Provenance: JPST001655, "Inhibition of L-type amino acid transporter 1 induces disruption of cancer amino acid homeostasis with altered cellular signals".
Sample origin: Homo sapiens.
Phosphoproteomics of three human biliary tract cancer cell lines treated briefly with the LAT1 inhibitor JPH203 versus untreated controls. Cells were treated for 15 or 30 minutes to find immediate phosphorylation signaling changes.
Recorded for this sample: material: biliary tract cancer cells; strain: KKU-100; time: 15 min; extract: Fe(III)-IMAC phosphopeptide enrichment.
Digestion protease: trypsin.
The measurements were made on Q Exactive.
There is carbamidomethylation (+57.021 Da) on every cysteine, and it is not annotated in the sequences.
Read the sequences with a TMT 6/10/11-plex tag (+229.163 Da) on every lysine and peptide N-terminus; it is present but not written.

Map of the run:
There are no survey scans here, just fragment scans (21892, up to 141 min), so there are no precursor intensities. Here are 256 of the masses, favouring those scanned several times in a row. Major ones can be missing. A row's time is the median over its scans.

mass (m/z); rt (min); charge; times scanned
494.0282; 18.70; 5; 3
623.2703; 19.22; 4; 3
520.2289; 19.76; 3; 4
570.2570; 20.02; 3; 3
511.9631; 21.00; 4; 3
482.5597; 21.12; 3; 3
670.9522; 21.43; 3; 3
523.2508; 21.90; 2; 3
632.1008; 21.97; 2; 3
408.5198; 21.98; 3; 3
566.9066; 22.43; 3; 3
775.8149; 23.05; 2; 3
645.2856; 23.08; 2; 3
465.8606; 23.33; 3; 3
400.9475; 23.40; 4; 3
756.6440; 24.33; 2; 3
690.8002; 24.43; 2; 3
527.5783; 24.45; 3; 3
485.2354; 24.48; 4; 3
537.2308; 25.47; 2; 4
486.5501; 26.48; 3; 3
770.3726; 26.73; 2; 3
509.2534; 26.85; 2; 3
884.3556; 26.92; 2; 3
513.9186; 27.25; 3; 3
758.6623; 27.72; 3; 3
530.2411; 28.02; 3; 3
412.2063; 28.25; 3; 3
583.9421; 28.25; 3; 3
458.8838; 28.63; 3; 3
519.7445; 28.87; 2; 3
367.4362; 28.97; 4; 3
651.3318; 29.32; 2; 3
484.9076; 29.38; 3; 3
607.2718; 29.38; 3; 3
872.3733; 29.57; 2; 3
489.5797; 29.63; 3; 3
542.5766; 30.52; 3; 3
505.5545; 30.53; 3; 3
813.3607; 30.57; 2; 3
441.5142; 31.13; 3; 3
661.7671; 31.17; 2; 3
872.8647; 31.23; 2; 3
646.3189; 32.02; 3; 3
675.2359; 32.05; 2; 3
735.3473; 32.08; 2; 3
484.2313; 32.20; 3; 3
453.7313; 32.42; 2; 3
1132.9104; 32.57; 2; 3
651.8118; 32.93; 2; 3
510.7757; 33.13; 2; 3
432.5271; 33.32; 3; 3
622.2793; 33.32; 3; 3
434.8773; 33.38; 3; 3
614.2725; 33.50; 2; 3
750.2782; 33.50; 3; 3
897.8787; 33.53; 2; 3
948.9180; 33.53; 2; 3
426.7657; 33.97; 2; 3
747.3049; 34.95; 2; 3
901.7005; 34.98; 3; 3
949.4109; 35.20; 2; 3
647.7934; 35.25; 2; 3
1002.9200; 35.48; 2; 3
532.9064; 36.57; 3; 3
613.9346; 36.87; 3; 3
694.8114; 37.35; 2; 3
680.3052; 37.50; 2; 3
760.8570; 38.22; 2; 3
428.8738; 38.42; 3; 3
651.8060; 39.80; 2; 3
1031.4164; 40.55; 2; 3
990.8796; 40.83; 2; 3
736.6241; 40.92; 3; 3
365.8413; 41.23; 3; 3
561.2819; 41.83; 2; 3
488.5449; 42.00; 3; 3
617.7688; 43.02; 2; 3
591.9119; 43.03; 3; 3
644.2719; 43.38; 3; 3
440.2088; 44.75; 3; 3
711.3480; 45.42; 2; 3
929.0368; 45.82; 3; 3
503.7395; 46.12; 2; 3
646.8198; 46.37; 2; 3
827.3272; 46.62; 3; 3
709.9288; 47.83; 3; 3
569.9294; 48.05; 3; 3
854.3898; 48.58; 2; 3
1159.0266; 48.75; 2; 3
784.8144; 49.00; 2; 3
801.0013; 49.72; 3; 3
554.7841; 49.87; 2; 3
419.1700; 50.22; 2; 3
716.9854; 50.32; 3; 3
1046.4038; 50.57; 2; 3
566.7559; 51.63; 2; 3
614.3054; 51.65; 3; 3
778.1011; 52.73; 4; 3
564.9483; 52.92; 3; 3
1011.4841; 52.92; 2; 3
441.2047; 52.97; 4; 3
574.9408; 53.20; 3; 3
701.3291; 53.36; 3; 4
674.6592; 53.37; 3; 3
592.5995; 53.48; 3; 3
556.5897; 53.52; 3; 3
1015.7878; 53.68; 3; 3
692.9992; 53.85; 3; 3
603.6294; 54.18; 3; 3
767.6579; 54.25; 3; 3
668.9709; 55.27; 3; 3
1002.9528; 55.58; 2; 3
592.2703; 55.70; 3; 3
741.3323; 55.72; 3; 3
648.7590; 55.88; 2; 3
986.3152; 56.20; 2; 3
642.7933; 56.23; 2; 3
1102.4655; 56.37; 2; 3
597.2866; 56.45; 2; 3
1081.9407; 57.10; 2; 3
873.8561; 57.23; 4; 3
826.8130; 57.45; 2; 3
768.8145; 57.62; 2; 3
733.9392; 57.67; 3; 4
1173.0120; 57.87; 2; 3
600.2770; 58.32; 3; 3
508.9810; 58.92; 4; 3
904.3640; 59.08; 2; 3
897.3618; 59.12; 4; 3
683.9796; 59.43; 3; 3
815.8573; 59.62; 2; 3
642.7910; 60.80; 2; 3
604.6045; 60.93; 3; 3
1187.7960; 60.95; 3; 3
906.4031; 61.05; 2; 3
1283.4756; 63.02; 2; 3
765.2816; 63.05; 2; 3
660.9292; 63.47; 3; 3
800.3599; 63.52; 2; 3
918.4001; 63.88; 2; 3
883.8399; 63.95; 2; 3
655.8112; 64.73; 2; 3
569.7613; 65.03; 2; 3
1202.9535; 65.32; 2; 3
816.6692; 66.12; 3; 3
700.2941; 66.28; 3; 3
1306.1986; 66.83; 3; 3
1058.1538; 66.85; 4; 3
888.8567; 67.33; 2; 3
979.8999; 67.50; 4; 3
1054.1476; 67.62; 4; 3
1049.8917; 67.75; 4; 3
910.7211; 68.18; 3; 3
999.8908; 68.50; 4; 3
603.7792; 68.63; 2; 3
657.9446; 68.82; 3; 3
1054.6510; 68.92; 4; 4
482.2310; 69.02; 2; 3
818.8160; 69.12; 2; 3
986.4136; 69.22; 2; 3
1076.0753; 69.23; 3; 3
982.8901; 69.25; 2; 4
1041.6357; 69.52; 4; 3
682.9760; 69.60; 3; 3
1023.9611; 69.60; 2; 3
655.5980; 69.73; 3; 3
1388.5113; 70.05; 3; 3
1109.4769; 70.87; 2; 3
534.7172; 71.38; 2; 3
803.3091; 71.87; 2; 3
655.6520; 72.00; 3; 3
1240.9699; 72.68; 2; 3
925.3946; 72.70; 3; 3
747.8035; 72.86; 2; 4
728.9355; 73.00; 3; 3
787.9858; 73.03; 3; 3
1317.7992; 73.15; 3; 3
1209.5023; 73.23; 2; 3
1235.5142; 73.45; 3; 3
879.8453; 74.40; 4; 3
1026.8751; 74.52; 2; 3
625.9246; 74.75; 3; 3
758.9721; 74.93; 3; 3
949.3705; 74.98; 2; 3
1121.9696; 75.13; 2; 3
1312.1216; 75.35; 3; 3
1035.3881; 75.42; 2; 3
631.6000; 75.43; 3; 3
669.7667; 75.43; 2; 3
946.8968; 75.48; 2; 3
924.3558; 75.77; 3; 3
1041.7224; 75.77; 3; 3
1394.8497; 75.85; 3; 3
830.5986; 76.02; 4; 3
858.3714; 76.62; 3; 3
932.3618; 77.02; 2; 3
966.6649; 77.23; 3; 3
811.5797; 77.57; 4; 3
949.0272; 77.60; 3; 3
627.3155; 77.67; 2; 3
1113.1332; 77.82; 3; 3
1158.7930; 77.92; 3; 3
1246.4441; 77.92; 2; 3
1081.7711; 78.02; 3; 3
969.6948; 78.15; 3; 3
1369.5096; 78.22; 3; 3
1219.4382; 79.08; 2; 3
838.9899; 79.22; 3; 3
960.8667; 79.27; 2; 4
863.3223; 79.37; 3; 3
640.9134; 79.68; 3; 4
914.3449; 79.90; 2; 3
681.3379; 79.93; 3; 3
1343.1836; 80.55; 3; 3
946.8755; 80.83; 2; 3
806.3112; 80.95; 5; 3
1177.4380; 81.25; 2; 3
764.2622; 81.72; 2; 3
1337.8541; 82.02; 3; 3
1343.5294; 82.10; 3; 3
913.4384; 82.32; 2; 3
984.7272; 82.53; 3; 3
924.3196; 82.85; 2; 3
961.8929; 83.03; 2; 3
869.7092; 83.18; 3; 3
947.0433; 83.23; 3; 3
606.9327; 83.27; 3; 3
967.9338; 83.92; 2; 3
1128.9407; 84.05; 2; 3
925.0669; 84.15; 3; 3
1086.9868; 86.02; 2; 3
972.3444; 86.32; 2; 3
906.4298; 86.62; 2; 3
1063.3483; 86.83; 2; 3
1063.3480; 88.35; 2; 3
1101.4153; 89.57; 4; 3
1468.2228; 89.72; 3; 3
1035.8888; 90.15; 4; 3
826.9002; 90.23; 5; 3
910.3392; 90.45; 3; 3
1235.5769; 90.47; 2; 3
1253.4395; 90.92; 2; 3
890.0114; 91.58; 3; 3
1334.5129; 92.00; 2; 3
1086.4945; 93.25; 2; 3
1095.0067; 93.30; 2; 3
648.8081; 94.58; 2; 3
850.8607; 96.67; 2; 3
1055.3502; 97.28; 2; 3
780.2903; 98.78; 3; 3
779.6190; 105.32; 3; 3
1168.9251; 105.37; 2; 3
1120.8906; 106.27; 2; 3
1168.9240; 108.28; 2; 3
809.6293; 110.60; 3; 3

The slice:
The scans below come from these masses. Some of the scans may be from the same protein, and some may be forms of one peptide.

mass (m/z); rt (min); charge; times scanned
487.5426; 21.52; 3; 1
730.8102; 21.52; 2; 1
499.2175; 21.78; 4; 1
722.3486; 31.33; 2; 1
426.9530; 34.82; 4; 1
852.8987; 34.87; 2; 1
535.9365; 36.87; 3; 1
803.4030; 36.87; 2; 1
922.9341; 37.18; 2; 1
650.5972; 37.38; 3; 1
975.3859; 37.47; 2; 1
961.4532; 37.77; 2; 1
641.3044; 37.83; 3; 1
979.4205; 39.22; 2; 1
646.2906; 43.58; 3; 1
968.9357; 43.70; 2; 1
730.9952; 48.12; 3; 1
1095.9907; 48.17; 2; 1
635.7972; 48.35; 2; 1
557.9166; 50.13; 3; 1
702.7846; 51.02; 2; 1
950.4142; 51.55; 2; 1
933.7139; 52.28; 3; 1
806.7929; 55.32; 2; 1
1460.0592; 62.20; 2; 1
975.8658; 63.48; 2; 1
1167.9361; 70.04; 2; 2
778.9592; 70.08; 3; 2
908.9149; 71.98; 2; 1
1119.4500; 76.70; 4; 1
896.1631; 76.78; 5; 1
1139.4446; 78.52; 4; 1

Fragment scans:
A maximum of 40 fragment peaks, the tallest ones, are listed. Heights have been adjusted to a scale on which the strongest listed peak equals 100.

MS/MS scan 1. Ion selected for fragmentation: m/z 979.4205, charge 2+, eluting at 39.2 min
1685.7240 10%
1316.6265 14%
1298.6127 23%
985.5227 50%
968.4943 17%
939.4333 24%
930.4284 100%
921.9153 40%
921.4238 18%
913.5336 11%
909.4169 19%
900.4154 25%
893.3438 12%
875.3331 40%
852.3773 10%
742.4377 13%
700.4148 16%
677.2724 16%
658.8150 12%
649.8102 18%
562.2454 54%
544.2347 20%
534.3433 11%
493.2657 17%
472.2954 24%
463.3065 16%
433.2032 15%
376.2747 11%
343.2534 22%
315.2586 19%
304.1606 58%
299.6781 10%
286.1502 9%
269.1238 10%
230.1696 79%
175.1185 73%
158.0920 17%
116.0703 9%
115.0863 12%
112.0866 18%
Peak labels:
175.1185 y(1) +R
304.1606 y(2) +E
433.2032 y(3) +E
562.2454 y(4) +E
677.2724 y(5) +D
343.2534 b(1) +L
472.2954 b(2) +E
742.4377 b(5) +GGR
985.5227 b(7) +QD
493.2657 b(7)(2+)
158.0920 y(1)-NH3
286.1502 y(2)-H2O
544.2347 y(4)-H2O
875.3331 y(7)-H3PO4
968.4943 b(7)-NH3
1298.6127 b(10)-H3PO4
649.8102 b(10)-H3PO4(2+)
315.2586 a(1)
930.4284 precursor-H3PO4(2+)
112.0866 immonium R-NH3
230.1696 intact tag
Possible sequences:
1) LEGGRQDS[Phospho]EDEEER (confidence 99%)
Source protein: Polycomb group RING finger protein 6 (PCGF6, Q9BYE7)

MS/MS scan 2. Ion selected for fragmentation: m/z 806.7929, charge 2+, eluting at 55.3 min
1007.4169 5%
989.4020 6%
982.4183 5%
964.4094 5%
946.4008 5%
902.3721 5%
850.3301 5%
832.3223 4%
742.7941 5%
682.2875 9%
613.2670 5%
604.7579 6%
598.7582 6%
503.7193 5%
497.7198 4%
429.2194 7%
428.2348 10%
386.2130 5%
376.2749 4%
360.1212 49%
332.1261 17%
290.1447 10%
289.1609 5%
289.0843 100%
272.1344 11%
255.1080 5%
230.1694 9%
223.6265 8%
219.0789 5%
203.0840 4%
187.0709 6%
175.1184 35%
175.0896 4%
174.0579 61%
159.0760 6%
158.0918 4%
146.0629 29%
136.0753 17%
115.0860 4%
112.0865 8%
Peak labels: none made
Possible sequences: unidentified

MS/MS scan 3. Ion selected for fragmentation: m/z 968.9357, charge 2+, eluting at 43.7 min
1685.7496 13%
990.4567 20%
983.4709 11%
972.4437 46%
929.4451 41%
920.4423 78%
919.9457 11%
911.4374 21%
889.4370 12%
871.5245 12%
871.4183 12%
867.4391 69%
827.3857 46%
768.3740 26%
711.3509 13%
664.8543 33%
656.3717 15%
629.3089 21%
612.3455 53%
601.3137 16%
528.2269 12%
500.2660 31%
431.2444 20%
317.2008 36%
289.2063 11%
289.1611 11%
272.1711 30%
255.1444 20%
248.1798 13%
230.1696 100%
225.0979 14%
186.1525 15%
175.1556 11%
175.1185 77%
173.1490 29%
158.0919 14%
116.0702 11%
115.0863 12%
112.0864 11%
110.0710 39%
Peak labels:
175.1185 y(1) +R
289.1611 y(2) +N
711.3509 y(6)
768.3740 y(7) +G
867.4391 y(8) +V
317.2008 b(1) +S
431.2444 b(2) +N
158.0919 y(1)-NH3
500.2660 b(3)-H3PO4
629.3089 b(4)-H3PO4
972.4437 b(7)-H3PO4
289.2063 a(1)
919.9457 precursor-H3PO4(2+)
110.0710 immonium H
112.0864 immonium R-NH3
230.1696 intact tag
Possible sequences:
1) SNS[Phospho]EVEDVGPTSHNR (confidence 99%)
Source protein: Probable ATP-dependent RNA helicase DDX10 (DDX10, Q13206)

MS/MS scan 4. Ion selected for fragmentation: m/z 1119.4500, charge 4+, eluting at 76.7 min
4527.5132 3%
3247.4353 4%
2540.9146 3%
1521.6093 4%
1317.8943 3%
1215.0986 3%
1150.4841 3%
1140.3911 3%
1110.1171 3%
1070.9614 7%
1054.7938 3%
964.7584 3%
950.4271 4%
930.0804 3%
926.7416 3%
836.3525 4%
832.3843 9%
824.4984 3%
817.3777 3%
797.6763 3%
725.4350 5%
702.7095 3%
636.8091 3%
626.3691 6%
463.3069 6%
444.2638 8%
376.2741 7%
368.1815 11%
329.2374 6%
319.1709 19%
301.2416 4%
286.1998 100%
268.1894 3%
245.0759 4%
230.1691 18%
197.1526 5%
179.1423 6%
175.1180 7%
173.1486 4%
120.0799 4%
Peak labels:
175.1180 y(1) +R
319.1709 y(3) +SG
836.3525 y(7)
950.4271 y(14)(2+)
329.2374 b(1) +V
444.2638 b(2) +D
832.3843 b(6)
1070.9614 y(17)-H3PO4(2+)
1521.6093 b(12)-H3PO4
301.2416 a(1)
120.0799 immonium F
230.1691 intact tag
Possible sequences:
1) VDSEGDFS[Phospho]ENDDAAGDFRS[Phospho]GDEEFKGEDELCDSGR (confidence 90%)
Source protein: A-kinase anchor protein 8 (AKAP8, O43823)

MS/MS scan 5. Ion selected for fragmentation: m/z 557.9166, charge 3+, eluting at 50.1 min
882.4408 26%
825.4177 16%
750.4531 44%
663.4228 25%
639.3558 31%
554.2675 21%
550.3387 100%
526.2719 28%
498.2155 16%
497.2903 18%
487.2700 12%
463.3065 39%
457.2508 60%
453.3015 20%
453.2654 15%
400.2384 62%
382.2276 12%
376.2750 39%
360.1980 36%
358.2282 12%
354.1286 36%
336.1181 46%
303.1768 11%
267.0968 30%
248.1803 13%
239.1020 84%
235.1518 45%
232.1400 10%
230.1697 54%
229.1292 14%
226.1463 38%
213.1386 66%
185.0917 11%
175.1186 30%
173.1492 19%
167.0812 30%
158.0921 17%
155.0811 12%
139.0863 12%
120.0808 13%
Peak labels:
175.1186 y(1) +R
232.1400 y(2) +G
303.1768 y(3) +A
360.1980 y(4) +G
457.2508 y(5) +P
229.1292 y(5)(2+)
498.2155 b(2) +TS[Phospho]
158.0921 y(1)-NH3
526.2719 y(6)-H3PO4
639.3558 y(7)-H3PO4
825.4177 y(9)-H3PO4
882.4408 y(10)-H3PO4
400.2384 b(2)-H3PO4
497.2903 b(3)-H3PO4
230.1697 intact tag
Possible sequences:
1) TS[Phospho]PPGGELS[Phospho]PGAGR (confidence 85%)
2) T[Phospho]SPPGGELS[Phospho]PGAGR (confidence 15%)
Source protein: Forkhead box protein C2 (FOXC2, Q99958)

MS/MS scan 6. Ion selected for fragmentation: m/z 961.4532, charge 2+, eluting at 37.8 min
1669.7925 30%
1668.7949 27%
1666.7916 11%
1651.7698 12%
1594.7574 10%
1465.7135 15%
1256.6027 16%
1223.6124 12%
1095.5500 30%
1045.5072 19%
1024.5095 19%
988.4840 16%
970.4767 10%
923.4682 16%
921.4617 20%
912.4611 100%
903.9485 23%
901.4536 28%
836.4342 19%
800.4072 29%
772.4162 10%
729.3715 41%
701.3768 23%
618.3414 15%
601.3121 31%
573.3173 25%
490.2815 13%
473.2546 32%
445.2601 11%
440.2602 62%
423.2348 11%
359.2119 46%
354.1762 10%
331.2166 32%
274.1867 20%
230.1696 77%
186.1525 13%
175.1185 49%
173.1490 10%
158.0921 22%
Peak labels:
175.1185 y(1) +R
274.1867 y(2) +V
359.2119 b(1) +E
473.2546 b(2) +N
601.3121 b(3) +Q
729.3715 b(4) +Q
800.4072 b(5) +A
901.4536 b(6) +T
988.4840 b(7) +S
1045.5072 b(8) +G
1256.6027 b(10) +PN
158.0921 y(1)-NH3
440.2602 y(4)-H3PO4
836.4342 y(8)-H3PO4
923.4682 y(9)-H3PO4
1024.5095 y(10)-H3PO4
1095.5500 y(11)-H3PO4
1223.6124 y(12)-H3PO4
1465.7135 y(14)-H3PO4
970.4767 b(7)-H2O
331.2166 a(1)
445.2601 a(2)
573.3173 a(3)
701.3768 a(4)
772.4162 a(5)
912.4611 precursor-H3PO4(2+)
230.1696 intact tag
Possible sequences:
1) ENQQATSGPNQPS[Phospho]VR (confidence 99%)
Source protein: Y-box-binding protein 3 (YBX3, P16989)

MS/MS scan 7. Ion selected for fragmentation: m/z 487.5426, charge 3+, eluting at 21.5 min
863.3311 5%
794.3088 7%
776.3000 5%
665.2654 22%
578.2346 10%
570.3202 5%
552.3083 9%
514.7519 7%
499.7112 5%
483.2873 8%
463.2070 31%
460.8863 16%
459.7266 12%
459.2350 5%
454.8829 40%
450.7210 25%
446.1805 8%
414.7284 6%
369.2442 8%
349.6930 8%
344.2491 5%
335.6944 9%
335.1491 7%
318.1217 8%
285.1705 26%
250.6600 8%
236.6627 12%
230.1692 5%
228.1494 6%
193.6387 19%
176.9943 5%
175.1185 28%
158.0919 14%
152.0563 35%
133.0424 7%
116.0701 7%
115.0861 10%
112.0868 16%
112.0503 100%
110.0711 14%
Peak labels:
175.1185 y(1) +R
335.1491 y(2) +C
463.2070 y(3) +Q
578.2346 y(4) +D
665.2654 y(5) +S
794.3088 y(6) +E
193.6387 b(1)(2+) +R
250.6600 b(2)(2+) +N
499.7112 b(6)(2+)
158.0919 y(1)-NH3
318.1217 y(2)-NH3
446.1805 y(3)-NH3
776.3000 y(6)-H2O
863.3311 y(7)-H3PO4
483.2873 b(2)-NH3
285.1705 b(3)-H3PO4(2+)
349.6930 b(4)-H3PO4(2+)
450.7210 b(6)-H3PO4(2+)
514.7519 b(7)-H3PO4(2+)
454.8829 precursor-H3PO4(3+)
112.0868 immonium R-NH3
133.0424 immonium C(cam)
230.1692 intact tag
Possible sequences:
1) RNS[Phospho]ESDQCR (confidence 99%)
Source protein: G kinase-anchoring protein 1 (GKAP1, Q5VSY0)

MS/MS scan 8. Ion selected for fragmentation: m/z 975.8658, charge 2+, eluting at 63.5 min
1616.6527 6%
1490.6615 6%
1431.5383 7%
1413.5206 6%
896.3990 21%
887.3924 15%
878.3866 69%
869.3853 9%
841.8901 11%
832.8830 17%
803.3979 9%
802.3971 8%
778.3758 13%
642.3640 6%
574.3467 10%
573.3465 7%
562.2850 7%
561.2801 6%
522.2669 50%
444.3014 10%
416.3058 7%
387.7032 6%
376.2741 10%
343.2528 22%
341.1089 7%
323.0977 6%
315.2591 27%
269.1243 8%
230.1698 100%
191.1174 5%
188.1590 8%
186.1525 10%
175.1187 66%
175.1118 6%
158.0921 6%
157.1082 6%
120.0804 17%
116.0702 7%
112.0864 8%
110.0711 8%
Peak labels:
175.1187 y(1) +R
522.2669 y(4) +AFE
343.2528 b(1) +L
444.3014 b(2) +T
573.3465 b(3) +E
157.1082 y(1)-H2O
158.0921 y(1)-NH3
642.3640 b(4)-H3PO4
802.3971 b(5)-H3PO4
315.2591 a(1)
416.3058 a(2)
112.0864 immonium R-NH3
120.0804 immonium F
230.1698 intact tag
Possible sequences:
1) LTES[Phospho]CCS[Phospho]SDAFER (confidence 55%)
2) LTES[Phospho]CCSS[Phospho]DAFER (confidence 35%)
3) LTESCCS[Phospho]S[Phospho]DAFER (confidence 5%)
Source protein: TATA element modulatory factor (TMF1, P82094)

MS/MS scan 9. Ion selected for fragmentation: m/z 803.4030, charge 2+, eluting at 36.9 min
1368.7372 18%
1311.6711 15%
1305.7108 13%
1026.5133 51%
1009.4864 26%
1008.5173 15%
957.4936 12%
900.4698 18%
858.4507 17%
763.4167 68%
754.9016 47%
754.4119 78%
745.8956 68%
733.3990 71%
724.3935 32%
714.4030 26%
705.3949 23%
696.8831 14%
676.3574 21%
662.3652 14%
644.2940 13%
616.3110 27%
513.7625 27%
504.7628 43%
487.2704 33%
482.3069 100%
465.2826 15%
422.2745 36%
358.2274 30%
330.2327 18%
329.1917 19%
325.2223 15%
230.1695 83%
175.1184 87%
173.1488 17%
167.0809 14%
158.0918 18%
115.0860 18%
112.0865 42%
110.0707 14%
Peak labels:
175.1184 y(1) +R
482.3069 y(4) +PPL
358.2274 b(1) +Q
487.2704 b(2) +E
616.3110 b(3) +E
900.4698 b(5) +QR
957.4936 b(6) +G
158.0918 y(1)-NH3
465.2826 y(4)-NH3
1026.5133 b(7)-H3PO4
513.7625 b(7)-H3PO4(2+)
330.2327 a(1)
754.4119 precursor-H3PO4(2+)
112.0865 immonium R-NH3
230.1695 intact tag
Possible sequences:
1) QEEQRGS[Phospho]PPLR (confidence 99%)
Source protein: Ganglioside-induced differentiation-associated protein 1 (GDAP1, Q8TB36)

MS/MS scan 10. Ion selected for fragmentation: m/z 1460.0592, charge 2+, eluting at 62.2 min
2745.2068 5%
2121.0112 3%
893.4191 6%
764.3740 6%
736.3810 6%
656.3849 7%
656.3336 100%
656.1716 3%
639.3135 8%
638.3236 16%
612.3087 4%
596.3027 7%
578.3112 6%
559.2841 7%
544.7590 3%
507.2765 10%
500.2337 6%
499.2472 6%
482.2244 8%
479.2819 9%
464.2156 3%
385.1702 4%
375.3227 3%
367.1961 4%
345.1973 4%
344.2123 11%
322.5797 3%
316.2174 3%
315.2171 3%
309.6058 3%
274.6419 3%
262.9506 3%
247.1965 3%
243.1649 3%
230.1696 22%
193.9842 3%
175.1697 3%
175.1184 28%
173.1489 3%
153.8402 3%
Peak labels:
175.1184 y(1) +R
559.2841 y(5)
656.3336 y(6) +P
344.2123 b(1) +N
507.2765 b(2) +Y
578.3112 b(3) +A
764.3740 b(5) +GE
893.4191 b(6) +E
638.3236 y(6)-H2O
639.3135 y(6)-NH3
316.2174 a(1)
479.2819 a(2)
736.3810 a(5)
367.1961 internal PPAT
385.1702 internal PATD
482.2244 internal PPATD
230.1696 intact tag
Possible sequences:
1) NYAGEEEEEGS[Phospho]GSS[Phospho]EGFDPPATDR (confidence 35%)
2) NYAGEEEEEGSGS[Phospho]S[Phospho]EGFDPPATDR (confidence 30%)
3) NYAGEEEEEGS[Phospho]GS[Phospho]SEGFDPPATDR (confidence 25%)
Source protein: Y-box-binding protein 3 (YBX3, P16989)

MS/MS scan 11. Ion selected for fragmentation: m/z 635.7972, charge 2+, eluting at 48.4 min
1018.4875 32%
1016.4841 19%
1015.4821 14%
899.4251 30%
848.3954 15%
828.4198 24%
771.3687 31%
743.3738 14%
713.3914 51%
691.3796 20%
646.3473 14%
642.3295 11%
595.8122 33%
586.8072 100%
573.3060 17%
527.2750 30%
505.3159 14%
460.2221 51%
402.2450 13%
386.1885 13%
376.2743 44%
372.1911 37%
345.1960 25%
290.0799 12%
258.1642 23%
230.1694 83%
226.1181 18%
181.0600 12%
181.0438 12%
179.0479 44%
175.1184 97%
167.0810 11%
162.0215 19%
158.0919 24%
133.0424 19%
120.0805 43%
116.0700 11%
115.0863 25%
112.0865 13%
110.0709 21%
Peak labels:
175.1184 y(1) +R
402.2450 y(3) +QV
345.1960 b(1) +D
460.2221 b(2) +D
573.3060 b(3) +I
158.0919 y(1)-NH3
713.3914 y(6)-H3PO4
828.4198 y(7)-H3PO4
642.3295 b(4)-H3PO4
771.3687 b(5)-H3PO4
899.4251 b(6)-H3PO4
586.8072 precursor-H3PO4(2+)
112.0865 immonium R-NH3
230.1694 intact tag
Possible sequences:
1) DDIS[Phospho]EQVR (confidence 99%)
Source protein: Transmembrane protein 184C (TMEM184C, Q9NVA4)

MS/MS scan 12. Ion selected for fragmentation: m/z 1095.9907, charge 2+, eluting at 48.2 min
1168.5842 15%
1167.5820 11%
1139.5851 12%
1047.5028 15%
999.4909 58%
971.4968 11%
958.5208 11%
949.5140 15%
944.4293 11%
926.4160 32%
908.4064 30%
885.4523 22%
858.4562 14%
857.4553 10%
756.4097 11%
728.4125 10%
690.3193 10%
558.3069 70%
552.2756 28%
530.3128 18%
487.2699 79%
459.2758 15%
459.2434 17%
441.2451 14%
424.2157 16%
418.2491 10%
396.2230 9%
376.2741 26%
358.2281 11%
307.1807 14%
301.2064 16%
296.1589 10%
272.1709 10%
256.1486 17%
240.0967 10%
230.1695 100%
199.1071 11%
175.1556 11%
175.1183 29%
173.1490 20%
Peak labels:
301.2064 b(1) +A
358.2281 b(2) +G
487.2699 b(3) +E
558.3069 b(4) +A
756.4097 b(6) +PT
885.4523 b(7) +E
999.4909 b(8) +N
1167.5820 b(10) +PA
926.4160 y(9)-H3PO4
459.2758 a(3)
530.3128 a(4)
728.4125 a(6)
857.4553 a(7)
971.4968 a(8)
1139.5851 a(10)
296.1589 internal PPT
424.2157 internal PPTQ
552.2756 internal PPTQQ
230.1695 intact tag
1168.5842 b(10) M+1
Possible sequences:
1) AGEAPTENPAPPTQQS[Phospho]SAE (confidence 40%)
2) AGEAPTENPAPPTQQSS[Phospho]AE (confidence 35%)
3) AGEAPTENPAPPT[Phospho]QQSSAE (confidence 15%)
Source protein: Y-box-binding protein 3 (YBX3, P16989)

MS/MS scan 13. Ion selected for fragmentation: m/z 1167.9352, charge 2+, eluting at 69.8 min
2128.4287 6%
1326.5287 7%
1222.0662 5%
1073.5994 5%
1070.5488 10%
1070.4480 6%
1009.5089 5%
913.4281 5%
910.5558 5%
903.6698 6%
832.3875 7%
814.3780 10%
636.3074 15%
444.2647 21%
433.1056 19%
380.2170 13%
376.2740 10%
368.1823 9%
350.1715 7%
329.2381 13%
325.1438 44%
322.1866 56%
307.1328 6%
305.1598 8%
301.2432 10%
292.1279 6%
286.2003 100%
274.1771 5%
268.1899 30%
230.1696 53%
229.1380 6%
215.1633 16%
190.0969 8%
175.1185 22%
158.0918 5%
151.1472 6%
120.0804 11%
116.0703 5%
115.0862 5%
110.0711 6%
Compared with scan 4, this peptide measures about 2139.92 Da lighter. The peaks in common include that scan's b(1), b(2) and y(1).
Peak labels:
175.1185 y(1) +R
322.1866 y(2) +F
636.3074 y(6)
329.2381 b(1) +V
444.2647 b(2) +D
158.0918 y(1)-NH3
305.1598 y(2)-NH3
814.3780 b(6)-H3PO4
301.2432 a(1)
120.0804 immonium F
230.1696 intact tag
Possible sequences:
1) VDS[Phospho]EGDFS[Phospho]ENDDAAGDFR (confidence 90%)
Source protein: A-kinase anchor protein 8 (AKAP8, O43823)

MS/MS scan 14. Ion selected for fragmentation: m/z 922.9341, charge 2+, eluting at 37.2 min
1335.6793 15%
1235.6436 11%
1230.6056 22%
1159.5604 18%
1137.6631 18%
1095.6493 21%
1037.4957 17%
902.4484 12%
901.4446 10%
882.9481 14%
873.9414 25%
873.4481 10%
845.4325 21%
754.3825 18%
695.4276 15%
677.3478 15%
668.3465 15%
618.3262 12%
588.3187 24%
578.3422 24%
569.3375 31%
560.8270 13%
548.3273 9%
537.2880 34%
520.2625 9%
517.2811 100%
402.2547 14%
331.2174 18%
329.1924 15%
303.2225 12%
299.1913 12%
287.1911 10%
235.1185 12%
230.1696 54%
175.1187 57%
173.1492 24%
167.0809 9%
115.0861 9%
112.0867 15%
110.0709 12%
Peak labels:
175.1187 y(1) +R
537.2880 y(4) +PHQ
331.2174 b(1) +T
402.2547 b(2) +A
517.2811 b(3) +D
588.3187 b(4) +A
901.4446 b(7) +PSE
520.2625 y(4)-NH3
677.3478 y(6)-H3PO4
845.4325 y(8)-H3PO4
303.2225 a(1)
873.4481 precursor-H3PO4(2+)
235.1185 internal PH
110.0709 immonium H
112.0867 immonium R-NH3
230.1696 intact tag
902.4484 b(7) M+1
Possible sequences:
1) TADAPSEPAAS[Phospho]PHQR at M+1 (confidence 99%)
Source protein: Protein FAM171A1 (FAM171A1, Q5VUB5)

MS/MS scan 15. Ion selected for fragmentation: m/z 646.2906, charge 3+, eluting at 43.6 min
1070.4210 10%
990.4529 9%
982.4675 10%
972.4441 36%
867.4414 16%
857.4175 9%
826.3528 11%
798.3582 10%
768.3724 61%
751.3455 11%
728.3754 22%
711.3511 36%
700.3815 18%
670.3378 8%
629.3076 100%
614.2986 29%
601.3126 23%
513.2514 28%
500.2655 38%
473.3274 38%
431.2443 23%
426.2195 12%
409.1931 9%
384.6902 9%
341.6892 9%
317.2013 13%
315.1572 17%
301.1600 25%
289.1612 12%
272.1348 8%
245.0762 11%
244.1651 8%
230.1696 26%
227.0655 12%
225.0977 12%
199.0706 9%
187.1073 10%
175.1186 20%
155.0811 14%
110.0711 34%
The same neutral mass as scan 3, in a different charge state and at about the same time. The peaks in common include scan 3's b(1), b(2), y(1), y(2), y(6), y(7) and y(8).
Peak labels:
175.1186 y(1) +R
289.1612 y(2) +N
426.2195 y(3) +H
513.2514 y(4) +S
614.2986 y(5) +T
711.3511 y(6) +P
768.3724 y(7) +G
384.6902 y(7)(2+)
867.4414 y(8) +V
982.4675 y(9) +D
317.2013 b(1) +S
431.2443 b(2) +N
826.3528 b(5) +S[Phospho]EV
1070.4210 b(7) +ED
272.1348 y(2)-NH3
409.1931 y(3)-NH3
751.3455 y(7)-NH3
500.2655 b(3)-H3PO4
629.3076 b(4)-H3PO4
728.3754 b(5)-H3PO4
857.4175 b(6)-H3PO4
972.4441 b(7)-H3PO4
798.3582 a(5)
155.0811 internal GP
225.0977 internal SH
227.0655 internal ED-H2O
245.0762 internal ED
110.0711 immonium H
230.1696 intact tag
Possible sequences:
1) SNS[Phospho]EVEDVGPTSHNR (confidence 99%)
Source protein: Probable ATP-dependent RNA helicase DDX10 (DDX10, Q13206)

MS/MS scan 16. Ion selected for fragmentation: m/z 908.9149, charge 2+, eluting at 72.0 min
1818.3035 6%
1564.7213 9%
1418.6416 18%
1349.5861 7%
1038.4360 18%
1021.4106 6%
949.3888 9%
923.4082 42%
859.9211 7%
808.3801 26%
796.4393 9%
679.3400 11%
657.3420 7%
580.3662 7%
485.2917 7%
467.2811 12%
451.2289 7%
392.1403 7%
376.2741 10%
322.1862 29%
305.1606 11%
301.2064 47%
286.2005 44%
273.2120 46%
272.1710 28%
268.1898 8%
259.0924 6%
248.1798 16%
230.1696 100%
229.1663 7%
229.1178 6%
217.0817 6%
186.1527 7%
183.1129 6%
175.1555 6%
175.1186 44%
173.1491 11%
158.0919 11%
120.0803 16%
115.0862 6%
Peak labels:
175.1186 y(1) +R
322.1862 y(2) +F
451.2289 y(3) +E
679.3400 y(5) +VE
808.3801 y(6) +E
923.4082 y(7) +D
1038.4360 y(8) +N[Deamidated]
301.2064 b(1) +A
485.2917 b(3) +PS
158.0919 y(1)-NH3
305.1606 y(2)-NH3
1021.4106 y(8)-NH3
1418.6416 y(12)-H3PO4
467.2811 b(3)-H2O
580.3662 b(4)-H2O
796.4393 b(6)-H3PO4
273.2120 a(1)
859.9211 precursor-H3PO4(2+)
229.1178 internal EV
259.0924 internal EE
120.0803 immonium F
230.1696 intact tag
Possible sequences:
1) APSLT[Phospho]N[Deamidated]DEVEEFR (confidence 90%)
Source protein: Probable ATP-dependent RNA helicase DDX10 (DDX10, Q13206)

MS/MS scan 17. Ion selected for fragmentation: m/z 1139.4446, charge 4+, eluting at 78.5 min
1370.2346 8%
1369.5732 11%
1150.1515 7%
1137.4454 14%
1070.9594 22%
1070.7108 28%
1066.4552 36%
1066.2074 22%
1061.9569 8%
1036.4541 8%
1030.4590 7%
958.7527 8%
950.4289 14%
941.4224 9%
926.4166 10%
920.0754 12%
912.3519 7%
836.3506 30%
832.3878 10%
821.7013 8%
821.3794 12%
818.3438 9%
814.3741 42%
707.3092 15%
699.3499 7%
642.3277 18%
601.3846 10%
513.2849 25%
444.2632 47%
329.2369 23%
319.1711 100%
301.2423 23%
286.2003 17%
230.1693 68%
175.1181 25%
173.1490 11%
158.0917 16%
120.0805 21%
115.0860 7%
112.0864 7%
Compared with scan 4, this peptide measures about 79.98 Da heavier. The peaks in common include scan 4's b(1), b(2), y(1), y(3), y(7) and y(14)(2+). Shifted by that mass: that scan's b(6) to 912.3519.
Peak labels:
175.1181 y(1) +R
319.1711 y(3) +SG
707.3092 y(6) +LCD
836.3506 y(7) +E
1137.4454 y(10) +GED
821.3794 y(12)(2+) +FK
950.4289 y(14)(2+) +EE
1036.4541 y(16)(2+) +GD
329.2369 b(1) +V
444.2632 b(2) +D
912.3519 b(6)
158.0917 y(1)-NH3
818.3438 y(7)-H2O
941.4224 y(14)-H2O(2+)
1070.9594 y(17)-H3PO4(2+)
513.2849 b(3)-H3PO4
642.3277 b(4)-H3PO4
699.3499 b(5)-H3PO4
814.3741 b(6)-H3PO4
301.2423 a(1)
112.0864 immonium R-NH3
120.0805 immonium F
230.1693 intact tag
Possible sequences:
1) VDS[Phospho]EGDFS[Phospho]ENDDAAGDFRS[Phospho]GDEEFKGEDELCDSGR (confidence 90%)
Source protein: A-kinase anchor protein 8 (AKAP8, O43823)

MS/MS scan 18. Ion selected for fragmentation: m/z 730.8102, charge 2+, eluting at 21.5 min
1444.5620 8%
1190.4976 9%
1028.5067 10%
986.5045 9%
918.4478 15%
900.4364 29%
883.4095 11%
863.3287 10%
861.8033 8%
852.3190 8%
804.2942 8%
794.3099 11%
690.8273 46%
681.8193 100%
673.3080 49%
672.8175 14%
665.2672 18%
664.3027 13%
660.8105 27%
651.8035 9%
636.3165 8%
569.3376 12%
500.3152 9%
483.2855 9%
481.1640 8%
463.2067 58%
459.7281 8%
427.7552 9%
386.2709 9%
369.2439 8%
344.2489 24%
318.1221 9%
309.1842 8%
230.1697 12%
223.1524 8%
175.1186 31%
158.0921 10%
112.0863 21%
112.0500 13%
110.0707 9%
The same neutral mass as scan 7, in a different charge state and at about the same time. Recurring here: that scan's y(1), y(3), y(5) and y(6).
Peak labels:
175.1186 y(1) +R
463.2067 y(3) +QC
665.2672 y(5) +SD
794.3099 y(6) +E
481.1640 y(7)(2+) +S[Phospho]
386.2709 b(1) +R
500.3152 b(2) +N
158.0921 y(1)-NH3
318.1221 y(2)-NH3
863.3287 y(7)-H3PO4
483.2855 b(2)-NH3
569.3376 b(3)-H3PO4
900.4364 b(6)-H3PO4
1028.5067 b(7)-H3PO4
681.8193 precursor-H3PO4(2+)
112.0863 immonium R-NH3
230.1697 intact tag
Possible sequences:
1) RNS[Phospho]ESDQCR (confidence 99%)
Source protein: G kinase-anchoring protein 1 (GKAP1, Q5VSY0)

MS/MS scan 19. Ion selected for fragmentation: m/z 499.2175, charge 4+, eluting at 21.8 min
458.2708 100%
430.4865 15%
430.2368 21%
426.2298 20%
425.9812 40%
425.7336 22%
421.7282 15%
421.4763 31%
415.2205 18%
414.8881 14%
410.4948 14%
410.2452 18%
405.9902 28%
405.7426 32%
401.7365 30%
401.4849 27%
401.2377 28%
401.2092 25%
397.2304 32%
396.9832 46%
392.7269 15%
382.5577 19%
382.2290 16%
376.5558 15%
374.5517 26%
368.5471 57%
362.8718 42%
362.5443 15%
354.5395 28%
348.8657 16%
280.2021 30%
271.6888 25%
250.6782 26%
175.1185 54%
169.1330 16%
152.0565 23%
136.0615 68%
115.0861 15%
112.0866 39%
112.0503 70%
Peak labels: none made
Possible sequences: no peptide assigned

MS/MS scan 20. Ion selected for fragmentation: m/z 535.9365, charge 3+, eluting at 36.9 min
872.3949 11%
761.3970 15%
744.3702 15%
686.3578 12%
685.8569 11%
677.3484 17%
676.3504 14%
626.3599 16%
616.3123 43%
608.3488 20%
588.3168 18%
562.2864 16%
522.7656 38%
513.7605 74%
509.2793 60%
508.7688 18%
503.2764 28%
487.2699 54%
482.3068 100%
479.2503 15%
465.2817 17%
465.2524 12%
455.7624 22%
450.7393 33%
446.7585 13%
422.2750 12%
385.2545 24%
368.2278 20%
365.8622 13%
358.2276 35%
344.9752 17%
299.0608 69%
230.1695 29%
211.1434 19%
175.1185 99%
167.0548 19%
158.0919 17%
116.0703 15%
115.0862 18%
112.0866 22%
Same neutral mass as scan 9, at another charge and at about the same time. Recurring here: that scan's b(1), b(2), b(3), y(1) and y(4).
Peak labels:
175.1185 y(1) +R
385.2545 y(3) +PL
482.3068 y(4) +P
358.2276 b(1) +Q
487.2699 b(2) +E
616.3123 b(3) +E
744.3702 b(4) +Q
450.7393 b(5)(2+) +R
479.2503 b(6)(2+) +G
158.0919 y(1)-NH3
368.2278 y(3)-NH3
465.2817 y(4)-NH3
608.3488 y(6)-H3PO4
446.7585 y(8)-H3PO4(2+)
513.7605 b(7)-H3PO4(2+)
562.2864 b(8)-H3PO4(2+)
588.3168 a(3)
503.2764 precursor-H3PO4(3+)
211.1434 internal PL
112.0866 immonium R-NH3
230.1695 intact tag
Possible sequences:
1) QEEQRGS[Phospho]PPLR (confidence 99%)
Source protein: Ganglioside-induced differentiation-associated protein 1 (GDAP1, Q8TB36)

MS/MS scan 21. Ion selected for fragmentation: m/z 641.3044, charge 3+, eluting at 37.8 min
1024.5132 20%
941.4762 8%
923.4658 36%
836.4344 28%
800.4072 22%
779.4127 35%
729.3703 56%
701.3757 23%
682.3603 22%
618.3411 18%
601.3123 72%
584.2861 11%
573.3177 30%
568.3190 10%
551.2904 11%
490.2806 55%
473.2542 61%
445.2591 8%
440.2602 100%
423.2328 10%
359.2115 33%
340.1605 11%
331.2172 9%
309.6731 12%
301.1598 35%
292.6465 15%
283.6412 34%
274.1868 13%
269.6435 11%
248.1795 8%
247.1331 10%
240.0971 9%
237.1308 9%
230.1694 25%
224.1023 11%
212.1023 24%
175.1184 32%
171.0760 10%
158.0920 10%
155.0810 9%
The same neutral mass as scan 6, at another charge and at about the same time. Recurring here: scan 6's b(1), b(2), b(3), b(4), b(5), y(1) and y(2).
Peak labels:
175.1184 y(1) +R
274.1868 y(2) +V
359.2115 b(1) +E
473.2542 b(2) +N
601.3123 b(3) +Q
729.3703 b(4) +Q
800.4072 b(5) +A
158.0920 y(1)-NH3
440.2602 y(4)-H3PO4
568.3190 y(5)-H3PO4
682.3603 y(6)-H3PO4
779.4127 y(7)-H3PO4
836.4344 y(8)-H3PO4
923.4658 y(9)-H3PO4
1024.5132 y(10)-H3PO4
584.2861 b(3)-NH3
331.2172 a(1)
445.2591 a(2)
573.3177 a(3)
701.3757 a(4)
155.0810 internal GP
212.1023 internal PN
340.1605 internal PNQ
230.1694 intact tag
Possible sequences:
1) ENQQATSGPNQPS[Phospho]VR (confidence 99%)
Source protein: Y-box-binding protein 3 (YBX3, P16989)

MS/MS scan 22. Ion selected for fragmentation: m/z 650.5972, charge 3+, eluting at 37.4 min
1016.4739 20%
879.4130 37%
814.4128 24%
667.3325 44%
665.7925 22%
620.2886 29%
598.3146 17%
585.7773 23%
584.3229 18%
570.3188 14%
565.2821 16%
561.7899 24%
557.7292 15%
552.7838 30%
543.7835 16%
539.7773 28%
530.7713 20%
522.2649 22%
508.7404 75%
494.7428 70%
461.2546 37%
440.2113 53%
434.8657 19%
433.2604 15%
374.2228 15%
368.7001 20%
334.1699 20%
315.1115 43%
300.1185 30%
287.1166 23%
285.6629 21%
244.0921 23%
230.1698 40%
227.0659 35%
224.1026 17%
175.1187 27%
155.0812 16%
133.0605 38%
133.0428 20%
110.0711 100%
Peak labels:
133.0605 y(1) +N
374.2228 b(2) +GS
461.2546 b(3) +S
598.3146 b(4) +H
557.7292 b(8)(2+)
244.0921 y(2)-H2O
667.3325 b(5)-H3PO4
334.1699 b(5)-H3PO4(2+)
879.4130 b(7)-H3PO4
440.2113 b(7)-H3PO4(2+)
1016.4739 b(8)-H3PO4
508.7404 b(8)-H3PO4(2+)
585.7773 b(10)-H3PO4(2+)
665.7925 b(11)-H3PO4(2+)
433.2604 a(3)
570.3188 a(4)
155.0812 internal PG
315.1115 internal PGC
110.0711 immonium H
133.0428 immonium C(cam)
230.1698 intact tag
Possible sequences:
1) GSSHS[Phospho]PDHPGCLM[Oxidation]EN (confidence 99%)
Source protein: Snurportin-1 (SNUPN, O95149)

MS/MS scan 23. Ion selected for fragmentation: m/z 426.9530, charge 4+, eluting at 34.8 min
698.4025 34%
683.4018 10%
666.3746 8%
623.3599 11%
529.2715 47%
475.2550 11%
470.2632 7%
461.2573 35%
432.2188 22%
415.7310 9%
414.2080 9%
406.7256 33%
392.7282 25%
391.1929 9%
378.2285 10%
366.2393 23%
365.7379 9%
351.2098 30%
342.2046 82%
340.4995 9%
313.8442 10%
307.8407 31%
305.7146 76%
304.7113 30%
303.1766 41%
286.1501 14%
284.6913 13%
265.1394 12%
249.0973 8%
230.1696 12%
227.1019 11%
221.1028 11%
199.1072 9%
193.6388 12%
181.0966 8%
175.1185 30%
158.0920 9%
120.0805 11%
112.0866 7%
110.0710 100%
Peak labels:
175.1185 y(1) +R
303.1766 y(2) +Q
432.2188 y(3) +E
529.2715 y(4) +P
265.1394 y(4)(2+)
193.6388 b(1)(2+) +R
391.1929 b(4)(2+) +LS[Phospho]D
158.0920 y(1)-NH3
286.1501 y(2)-NH3
414.2080 y(3)-H2O
284.6913 b(3)-H3PO4(2+)
683.4018 b(4)-H3PO4
342.2046 b(4)-H3PO4(2+)
406.7256 b(5)-H3PO4(2+)
475.2550 b(6)-H3PO4(2+)
199.1072 internal EP-CO
227.1019 internal EP
110.0710 immonium H
112.0866 immonium R-NH3
230.1696 intact tag
Possible sequences:
1) RLS[Phospho]DEHEPEQR (confidence 99%)
Source protein: Lariat debranching enzyme (DBR1, Q9UK59)

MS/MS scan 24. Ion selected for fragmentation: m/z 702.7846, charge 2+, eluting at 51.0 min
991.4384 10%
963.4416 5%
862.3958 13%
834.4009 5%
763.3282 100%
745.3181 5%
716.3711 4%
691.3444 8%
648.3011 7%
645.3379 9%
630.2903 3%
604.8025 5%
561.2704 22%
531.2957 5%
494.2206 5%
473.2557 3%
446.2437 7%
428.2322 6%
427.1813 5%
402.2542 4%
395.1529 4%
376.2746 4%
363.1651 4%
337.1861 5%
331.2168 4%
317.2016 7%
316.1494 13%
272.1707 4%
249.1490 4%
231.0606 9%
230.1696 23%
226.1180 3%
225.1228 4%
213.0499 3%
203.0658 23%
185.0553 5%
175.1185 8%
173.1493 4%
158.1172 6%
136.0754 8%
Peak labels:
317.2016 b(1) +S
446.2437 b(2) +E
561.2704 b(3) +D
648.3011 b(4) +S
763.3282 b(5) +D
862.3958 b(6) +V
991.4384 b(7) +E
203.0658 y(2)-H3PO4
316.1494 y(3)-H3PO4
428.2322 b(2)-H2O
630.2903 b(4)-H2O
745.3181 b(5)-H2O
834.4009 a(6)
963.4416 a(7)
230.1696 intact tag
Possible sequences:
1) SEDSDVELS[Phospho]D (confidence 99%)
Source protein: Zinc finger MYM-type protein 4 (ZMYM4, Q5VZL5)

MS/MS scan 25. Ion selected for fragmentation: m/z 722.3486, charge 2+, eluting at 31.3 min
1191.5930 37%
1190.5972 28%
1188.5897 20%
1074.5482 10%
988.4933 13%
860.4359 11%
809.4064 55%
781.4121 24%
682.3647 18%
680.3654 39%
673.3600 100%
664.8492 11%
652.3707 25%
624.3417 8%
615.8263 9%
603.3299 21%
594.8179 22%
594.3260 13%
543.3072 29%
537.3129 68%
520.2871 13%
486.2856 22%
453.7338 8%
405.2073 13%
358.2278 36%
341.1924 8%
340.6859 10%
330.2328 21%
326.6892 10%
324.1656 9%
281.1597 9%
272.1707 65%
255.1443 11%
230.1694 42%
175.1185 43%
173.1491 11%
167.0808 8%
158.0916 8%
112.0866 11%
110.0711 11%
Peak labels:
175.1185 y(1) +R
272.1707 y(2) +P
358.2278 b(1) +Q
486.2856 b(2) +Q
543.3072 b(3) +G
680.3654 b(4) +H
809.4064 b(5) +E
405.2073 b(5)(2+)
453.7338 b(6)(2+) +P
158.0916 y(1)-NH3
255.1443 y(2)-NH3
341.1924 y(3)-H3PO4
537.3129 y(5)-H3PO4
860.4359 y(8)-H3PO4
988.4933 b(7)-NH3
1074.5482 b(8)-H3PO4
330.2328 a(1)
652.3707 a(4)
781.4121 a(5)
673.3600 precursor-H3PO4(2+)
110.0711 immonium H
112.0866 immonium R-NH3
230.1694 intact tag
Possible sequences:
1) QQGHEPVS[Phospho]PR (confidence 99%)
Source protein: WW domain-containing adapter protein with coiled-coil (WAC, Q9BTA9)

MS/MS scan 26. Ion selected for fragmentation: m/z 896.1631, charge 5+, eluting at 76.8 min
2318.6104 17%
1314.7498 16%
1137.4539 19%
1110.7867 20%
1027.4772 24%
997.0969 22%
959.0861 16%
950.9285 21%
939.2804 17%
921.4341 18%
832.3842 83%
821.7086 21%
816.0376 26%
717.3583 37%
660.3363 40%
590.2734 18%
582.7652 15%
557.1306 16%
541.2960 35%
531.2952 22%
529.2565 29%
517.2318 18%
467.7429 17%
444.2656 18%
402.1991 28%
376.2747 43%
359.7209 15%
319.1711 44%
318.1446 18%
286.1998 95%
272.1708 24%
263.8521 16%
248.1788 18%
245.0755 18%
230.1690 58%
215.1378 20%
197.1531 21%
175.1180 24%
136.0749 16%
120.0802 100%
Peak labels:
175.1180 y(1) +R
319.1711 y(3) +SG
444.2656 b(2) +VD
531.2952 b(3) +S
660.3363 b(4) +E
717.3583 b(5) +G
832.3842 b(6) +D
120.0802 immonium F
230.1690 intact tag
Possible sequences:
1) VDSEGDFS[Phospho]ENDDAAGDFRS[Phospho]GDEEFKGEDELCDSGR at M+2 (confidence 50%)
2) VDSEGDFS[Phospho]EN[Deamidated]DDAAGDFRS[Phospho]GDEEFKGEDELCDSGR at M+1 (confidence 10%)
Source protein: A-kinase anchor protein 8 (AKAP8, O43823), if the peptide is right

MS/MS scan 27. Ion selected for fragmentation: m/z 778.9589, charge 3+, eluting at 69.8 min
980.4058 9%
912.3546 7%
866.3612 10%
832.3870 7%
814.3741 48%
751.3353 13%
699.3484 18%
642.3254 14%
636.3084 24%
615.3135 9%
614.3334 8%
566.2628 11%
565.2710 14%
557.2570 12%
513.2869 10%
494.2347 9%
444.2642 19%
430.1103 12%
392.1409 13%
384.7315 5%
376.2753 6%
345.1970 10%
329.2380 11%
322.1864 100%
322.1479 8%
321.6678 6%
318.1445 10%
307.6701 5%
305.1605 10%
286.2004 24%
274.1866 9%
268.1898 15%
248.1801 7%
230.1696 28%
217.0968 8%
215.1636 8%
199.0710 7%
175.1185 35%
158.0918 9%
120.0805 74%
Same neutral mass as scan 13, in a different charge state and at about the same time. Shared peaks include that scan's b(1), b(2), y(1), y(2) and y(6).
Peak labels:
175.1185 y(1) +R
322.1864 y(2) +F
494.2347 y(4) +GD
565.2710 y(5) +A
636.3084 y(6) +A
751.3353 y(7) +D
866.3612 y(8) +D
980.4058 y(9) +N
329.2380 b(1) +V
444.2642 b(2) +D
912.3546 b(6)
158.0918 y(1)-NH3
305.1605 y(2)-NH3
513.2869 b(3)-H3PO4
642.3254 b(4)-H3PO4
699.3484 b(5)-H3PO4
814.3741 b(6)-H3PO4
120.0805 immonium F
230.1696 intact tag
Possible sequences:
1) VDS[Phospho]EGDFS[Phospho]ENDDAAGDFR (confidence 99%)
Source protein: A-kinase anchor protein 8 (AKAP8, O43823)

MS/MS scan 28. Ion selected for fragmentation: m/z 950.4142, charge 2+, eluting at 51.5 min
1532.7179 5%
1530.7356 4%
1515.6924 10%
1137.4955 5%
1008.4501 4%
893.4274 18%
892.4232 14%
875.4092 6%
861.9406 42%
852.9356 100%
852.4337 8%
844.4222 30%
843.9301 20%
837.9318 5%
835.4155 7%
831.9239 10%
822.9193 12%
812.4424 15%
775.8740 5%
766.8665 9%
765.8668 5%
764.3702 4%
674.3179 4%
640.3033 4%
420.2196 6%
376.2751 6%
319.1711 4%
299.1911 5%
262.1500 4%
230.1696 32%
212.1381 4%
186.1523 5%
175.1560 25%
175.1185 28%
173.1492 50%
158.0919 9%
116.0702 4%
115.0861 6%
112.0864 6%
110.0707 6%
Peak labels:
175.1185 y(1) +R
262.1500 y(2) +S
319.1711 y(3) +G
420.2196 y(4) +T
158.0919 y(1)-NH3
764.3702 y(7)-H3PO4
812.4424 b(5)-H3PO4
892.4232 b(5)-H2O
112.0864 immonium R-NH3
230.1696 intact tag
Possible sequences:
1) S[Phospho]LREDQQS[Phospho]FTGSR (confidence 90%)
2) S[Phospho]LREDQQSFT[Phospho]GSR (confidence 5%)
Source protein: Linker for activation of T-cells family member 2 (LAT2, Q9GZY6)

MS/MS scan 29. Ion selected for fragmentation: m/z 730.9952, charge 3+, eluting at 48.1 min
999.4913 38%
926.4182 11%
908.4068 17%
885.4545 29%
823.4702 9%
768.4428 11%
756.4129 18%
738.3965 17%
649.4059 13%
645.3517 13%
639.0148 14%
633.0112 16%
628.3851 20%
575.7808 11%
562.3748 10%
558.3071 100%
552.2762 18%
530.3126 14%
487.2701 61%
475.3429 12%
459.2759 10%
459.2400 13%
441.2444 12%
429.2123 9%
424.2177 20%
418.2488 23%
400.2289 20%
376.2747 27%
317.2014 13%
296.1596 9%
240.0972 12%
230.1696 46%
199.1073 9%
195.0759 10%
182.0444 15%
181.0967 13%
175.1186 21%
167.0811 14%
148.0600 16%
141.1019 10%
Peak labels:
148.0600 y(1) +E
487.2701 b(3) +AGE
558.3071 b(4) +A
756.4129 b(6) +PT
885.4545 b(7) +E
999.4913 b(8) +N
926.4182 y(9)-H3PO4
738.3965 b(6)-H2O
459.2759 a(3)
530.3126 a(4)
296.1596 internal PPT
424.2177 internal PPTQ
552.2762 internal PPTQQ
230.1696 intact tag
Possible sequences:
1) AGEAPTENPAPPTQQS[Phospho]SAE (confidence 45%)
2) AGEAPTENPAPPTQQSS[Phospho]AE (confidence 30%)
3) AGEAPTENPAPPT[Phospho]QQSSAE (confidence 15%)
Source protein: Y-box-binding protein 3 (YBX3, P16989)

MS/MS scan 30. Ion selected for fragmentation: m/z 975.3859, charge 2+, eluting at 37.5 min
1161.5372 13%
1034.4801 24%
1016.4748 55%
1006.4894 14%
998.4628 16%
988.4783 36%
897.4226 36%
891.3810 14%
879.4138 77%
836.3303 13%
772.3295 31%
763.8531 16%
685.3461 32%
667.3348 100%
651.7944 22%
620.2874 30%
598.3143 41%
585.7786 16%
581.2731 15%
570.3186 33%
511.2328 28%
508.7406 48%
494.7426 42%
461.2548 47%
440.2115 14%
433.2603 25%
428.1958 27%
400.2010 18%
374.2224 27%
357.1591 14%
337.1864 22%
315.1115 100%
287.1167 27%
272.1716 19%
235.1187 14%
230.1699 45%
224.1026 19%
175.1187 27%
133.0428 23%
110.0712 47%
Same neutral mass as scan 22, in a different charge state and at about the same time. Shared peaks include scan 22's b(2), b(3) and b(4).
Peak labels:
836.3303 y(7)
374.2224 b(2) +GS
461.2548 b(3) +S
598.3143 b(4) +H
772.3295 y(7)-CH4SO
667.3348 b(5)-H3PO4
879.4138 b(7)-H3PO4
440.2115 b(7)-H3PO4(2+)
1016.4748 b(8)-H3PO4
508.7406 b(8)-H3PO4(2+)
585.7786 b(10)-H3PO4(2+)
433.2603 a(3)
570.3186 a(4)
235.1187 internal HP
315.1115 internal PGC
428.1958 internal PGCL
110.0712 immonium H
133.0428 immonium C(cam)
230.1699 intact tag
Possible sequences:
1) GSSHS[Phospho]PDHPGCLM[Oxidation]EN (confidence 99%)
Source protein: Snurportin-1 (SNUPN, O95149)

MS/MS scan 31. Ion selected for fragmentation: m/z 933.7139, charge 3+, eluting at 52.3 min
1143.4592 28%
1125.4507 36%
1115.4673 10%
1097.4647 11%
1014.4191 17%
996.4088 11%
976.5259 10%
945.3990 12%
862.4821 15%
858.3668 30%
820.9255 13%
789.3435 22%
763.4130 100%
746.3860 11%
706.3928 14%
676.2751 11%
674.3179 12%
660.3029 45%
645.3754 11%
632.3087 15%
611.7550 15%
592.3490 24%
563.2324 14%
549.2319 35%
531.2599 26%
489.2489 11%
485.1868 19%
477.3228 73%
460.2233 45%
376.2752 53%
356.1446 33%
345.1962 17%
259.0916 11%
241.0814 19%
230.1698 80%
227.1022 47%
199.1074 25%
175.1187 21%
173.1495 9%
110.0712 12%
Peak labels:
376.2752 y(1) +K
477.3228 y(2) +T
592.3490 y(3) +D
706.3928 y(4) +N
763.4130 y(5) +G
862.4821 y(6) +V
976.5259 y(7) +N
345.1962 b(1) +D
460.2233 b(2) +D
531.2599 b(3) +A
660.3029 b(4) +E
789.3435 b(5) +E
746.3860 y(5)-NH3
858.3668 b(6)-H3PO4
945.3990 b(7)-H3PO4
632.3087 a(4)
199.1074 internal EP-CO
227.1022 internal EP
241.0814 internal EE-H2O
259.0916 internal EE
356.1446 internal EPE
485.1868 internal EPEE
230.1698 intact tag
Possible sequences:
1) DDAEES[Phospho]SS[Phospho]EPEEENVGNDTK (confidence 70%)
2) DDAEESS[Phospho]S[Phospho]EPEEENVGNDTK (confidence 25%)
Source protein: Nucleolar GTP-binding protein 2 (GNL2, Q13823)

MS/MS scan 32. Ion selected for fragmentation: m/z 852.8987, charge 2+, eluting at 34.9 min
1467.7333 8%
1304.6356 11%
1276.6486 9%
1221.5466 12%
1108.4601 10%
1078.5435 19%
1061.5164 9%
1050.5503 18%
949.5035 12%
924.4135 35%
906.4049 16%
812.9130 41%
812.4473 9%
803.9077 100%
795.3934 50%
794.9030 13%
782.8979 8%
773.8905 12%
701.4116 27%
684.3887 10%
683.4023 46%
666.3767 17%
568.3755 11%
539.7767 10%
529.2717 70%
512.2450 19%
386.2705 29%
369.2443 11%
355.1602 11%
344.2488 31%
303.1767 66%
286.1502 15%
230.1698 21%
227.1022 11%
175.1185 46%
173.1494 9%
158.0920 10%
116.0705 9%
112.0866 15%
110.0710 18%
The same neutral mass as scan 23, at another charge and at about the same time. Shared peaks include scan 23's y(1), y(2) and y(4).
Peak labels:
175.1185 y(1) +R
303.1767 y(2) +Q
529.2717 y(4) +PE
924.4135 y(7) +EHE
386.2705 b(1) +R
158.0920 y(1)-NH3
286.1502 y(2)-NH3
512.2450 y(4)-NH3
906.4049 y(7)-H2O
1108.4601 y(9)-H3PO4
1221.5466 y(10)-H3PO4
568.3755 b(3)-H3PO4
683.4023 b(4)-H3PO4
812.4473 b(5)-H3PO4
949.5035 b(6)-H3PO4
1078.5435 b(7)-H3PO4
539.7767 b(7)-H3PO4(2+)
1304.6356 b(9)-H3PO4
803.9077 precursor-H3PO4(2+)
227.1022 internal EP
355.1602 internal PEQ
110.0710 immonium H
112.0866 immonium R-NH3
230.1698 intact tag
Possible sequences:
1) RLS[Phospho]DEHEPEQR (confidence 99%)
Source protein: Lariat debranching enzyme (DBR1, Q9UK59)

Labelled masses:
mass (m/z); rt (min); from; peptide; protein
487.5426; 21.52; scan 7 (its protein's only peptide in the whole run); RNS[Phospho]ESDQCR; GKAP1 (rests on one peptide)
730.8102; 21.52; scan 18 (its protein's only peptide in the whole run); RNS[Phospho]ESDQCR; GKAP1 (rests on one peptide)
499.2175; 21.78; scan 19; no label; -
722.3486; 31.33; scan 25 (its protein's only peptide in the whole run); QQGHEPVS[Phospho]PR; WAC (rests on one peptide)
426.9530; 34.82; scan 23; RLS[Phospho]DEHEPEQR; DBR1
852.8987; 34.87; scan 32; RLS[Phospho]DEHEPEQR; DBR1
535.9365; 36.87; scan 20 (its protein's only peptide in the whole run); QEEQRGS[Phospho]PPLR; GDAP1 (rests on one peptide)
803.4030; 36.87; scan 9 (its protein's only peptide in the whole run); QEEQRGS[Phospho]PPLR; GDAP1 (rests on one peptide)
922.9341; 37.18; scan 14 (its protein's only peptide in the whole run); TADAPSEPAAS[Phospho]PHQR at M+1; FAM171A1 (rests on one peptide)
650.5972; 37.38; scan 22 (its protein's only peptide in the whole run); GSSHS[Phospho]PDHPGCLM[Oxidation]EN; SNUPN (rests on one peptide)
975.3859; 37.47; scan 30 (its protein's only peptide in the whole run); GSSHS[Phospho]PDHPGCLM[Oxidation]EN; SNUPN (rests on one peptide)
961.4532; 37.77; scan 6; ENQQATSGPNQPS[Phospho]VR; YBX3
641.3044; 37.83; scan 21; ENQQATSGPNQPS[Phospho]VR; YBX3
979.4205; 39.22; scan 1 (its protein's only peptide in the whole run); LEGGRQDS[Phospho]EDEEER; PCGF6 (rests on one peptide)
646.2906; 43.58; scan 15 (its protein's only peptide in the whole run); SNS[Phospho]EVEDVGPTSHNR; DDX10 (rests on one peptide)
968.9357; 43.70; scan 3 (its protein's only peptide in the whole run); SNS[Phospho]EVEDVGPTSHNR; DDX10 (rests on one peptide)
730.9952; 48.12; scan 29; AGEAPTENPAPPTQQS[Phospho]SAE (site uncertain); YBX3
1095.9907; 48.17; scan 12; AGEAPTENPAPPTQQS[Phospho]SAE (site uncertain); YBX3
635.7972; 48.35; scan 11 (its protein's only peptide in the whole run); DDIS[Phospho]EQVR; TMEM184C (rests on one peptide)
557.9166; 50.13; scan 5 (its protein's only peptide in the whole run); TS[Phospho]PPGGELS[Phospho]PGAGR (site uncertain); FOXC2 (rests on one peptide)
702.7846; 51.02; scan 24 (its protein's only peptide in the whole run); SEDSDVELS[Phospho]D; ZMYM4 (rests on one peptide)
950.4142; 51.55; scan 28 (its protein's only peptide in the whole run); S[Phospho]LREDQQS[Phospho]FTGSR (site uncertain); LAT2 (rests on one peptide)
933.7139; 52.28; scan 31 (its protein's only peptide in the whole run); DDAEES[Phospho]SS[Phospho]EPEEENVGNDTK (site uncertain); GNL2 (rests on one peptide)
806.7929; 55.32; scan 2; no label; -
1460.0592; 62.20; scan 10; NYAGEEEEEGS[Phospho]GSS[Phospho]EGFDPPATDR (site uncertain); YBX3
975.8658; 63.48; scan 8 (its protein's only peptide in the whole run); LTES[Phospho]CCS[Phospho]SDAFER (site uncertain); TMF1 (rests on one peptide)
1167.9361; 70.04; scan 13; VDS[Phospho]EGDFS[Phospho]ENDDAAGDFR; AKAP8
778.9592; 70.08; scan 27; VDS[Phospho]EGDFS[Phospho]ENDDAAGDFR; AKAP8
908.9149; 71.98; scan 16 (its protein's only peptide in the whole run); APSLT[Phospho]N[Deamidated]DEVEEFR; DDX10 (rests on one peptide)
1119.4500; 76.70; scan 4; VDSEGDFS[Phospho]ENDDAAGDFRS[Phospho]GDEEFKGEDELCDSGR; AKAP8
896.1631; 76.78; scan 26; VDSEGDFS[Phospho]ENDDAAGDFRS[Phospho]GDEEFKGEDELCDSGR at M+2 (only a guess); AKAP8, if the peptide is right
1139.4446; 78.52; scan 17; VDS[Phospho]EGDFS[Phospho]ENDDAAGDFRS[Phospho]GDEEFKGEDELCDSGR; AKAP8

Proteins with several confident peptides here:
- Scans 3, 15 and 16: 2 peptides of Probable ATP-dependent RNA helicase DDX10 (DDX10, Q13206). These scans cover residues 537-549 and 829-843 of its 875 residues.
- Scans 4, 13, 17 and 27: 2 peptides of A-kinase anchor protein 8 (AKAP8, O43823). These scans cover residues 321-355 of its 692 residues. Scan 26 may belong here too.
- Scans 6, 10, 12, 21 and 29: 3 peptides of Y-box-binding protein 3 (YBX3, P16989). These scans cover residues 191-214, 312-326 and 354-372 of its 372 residues.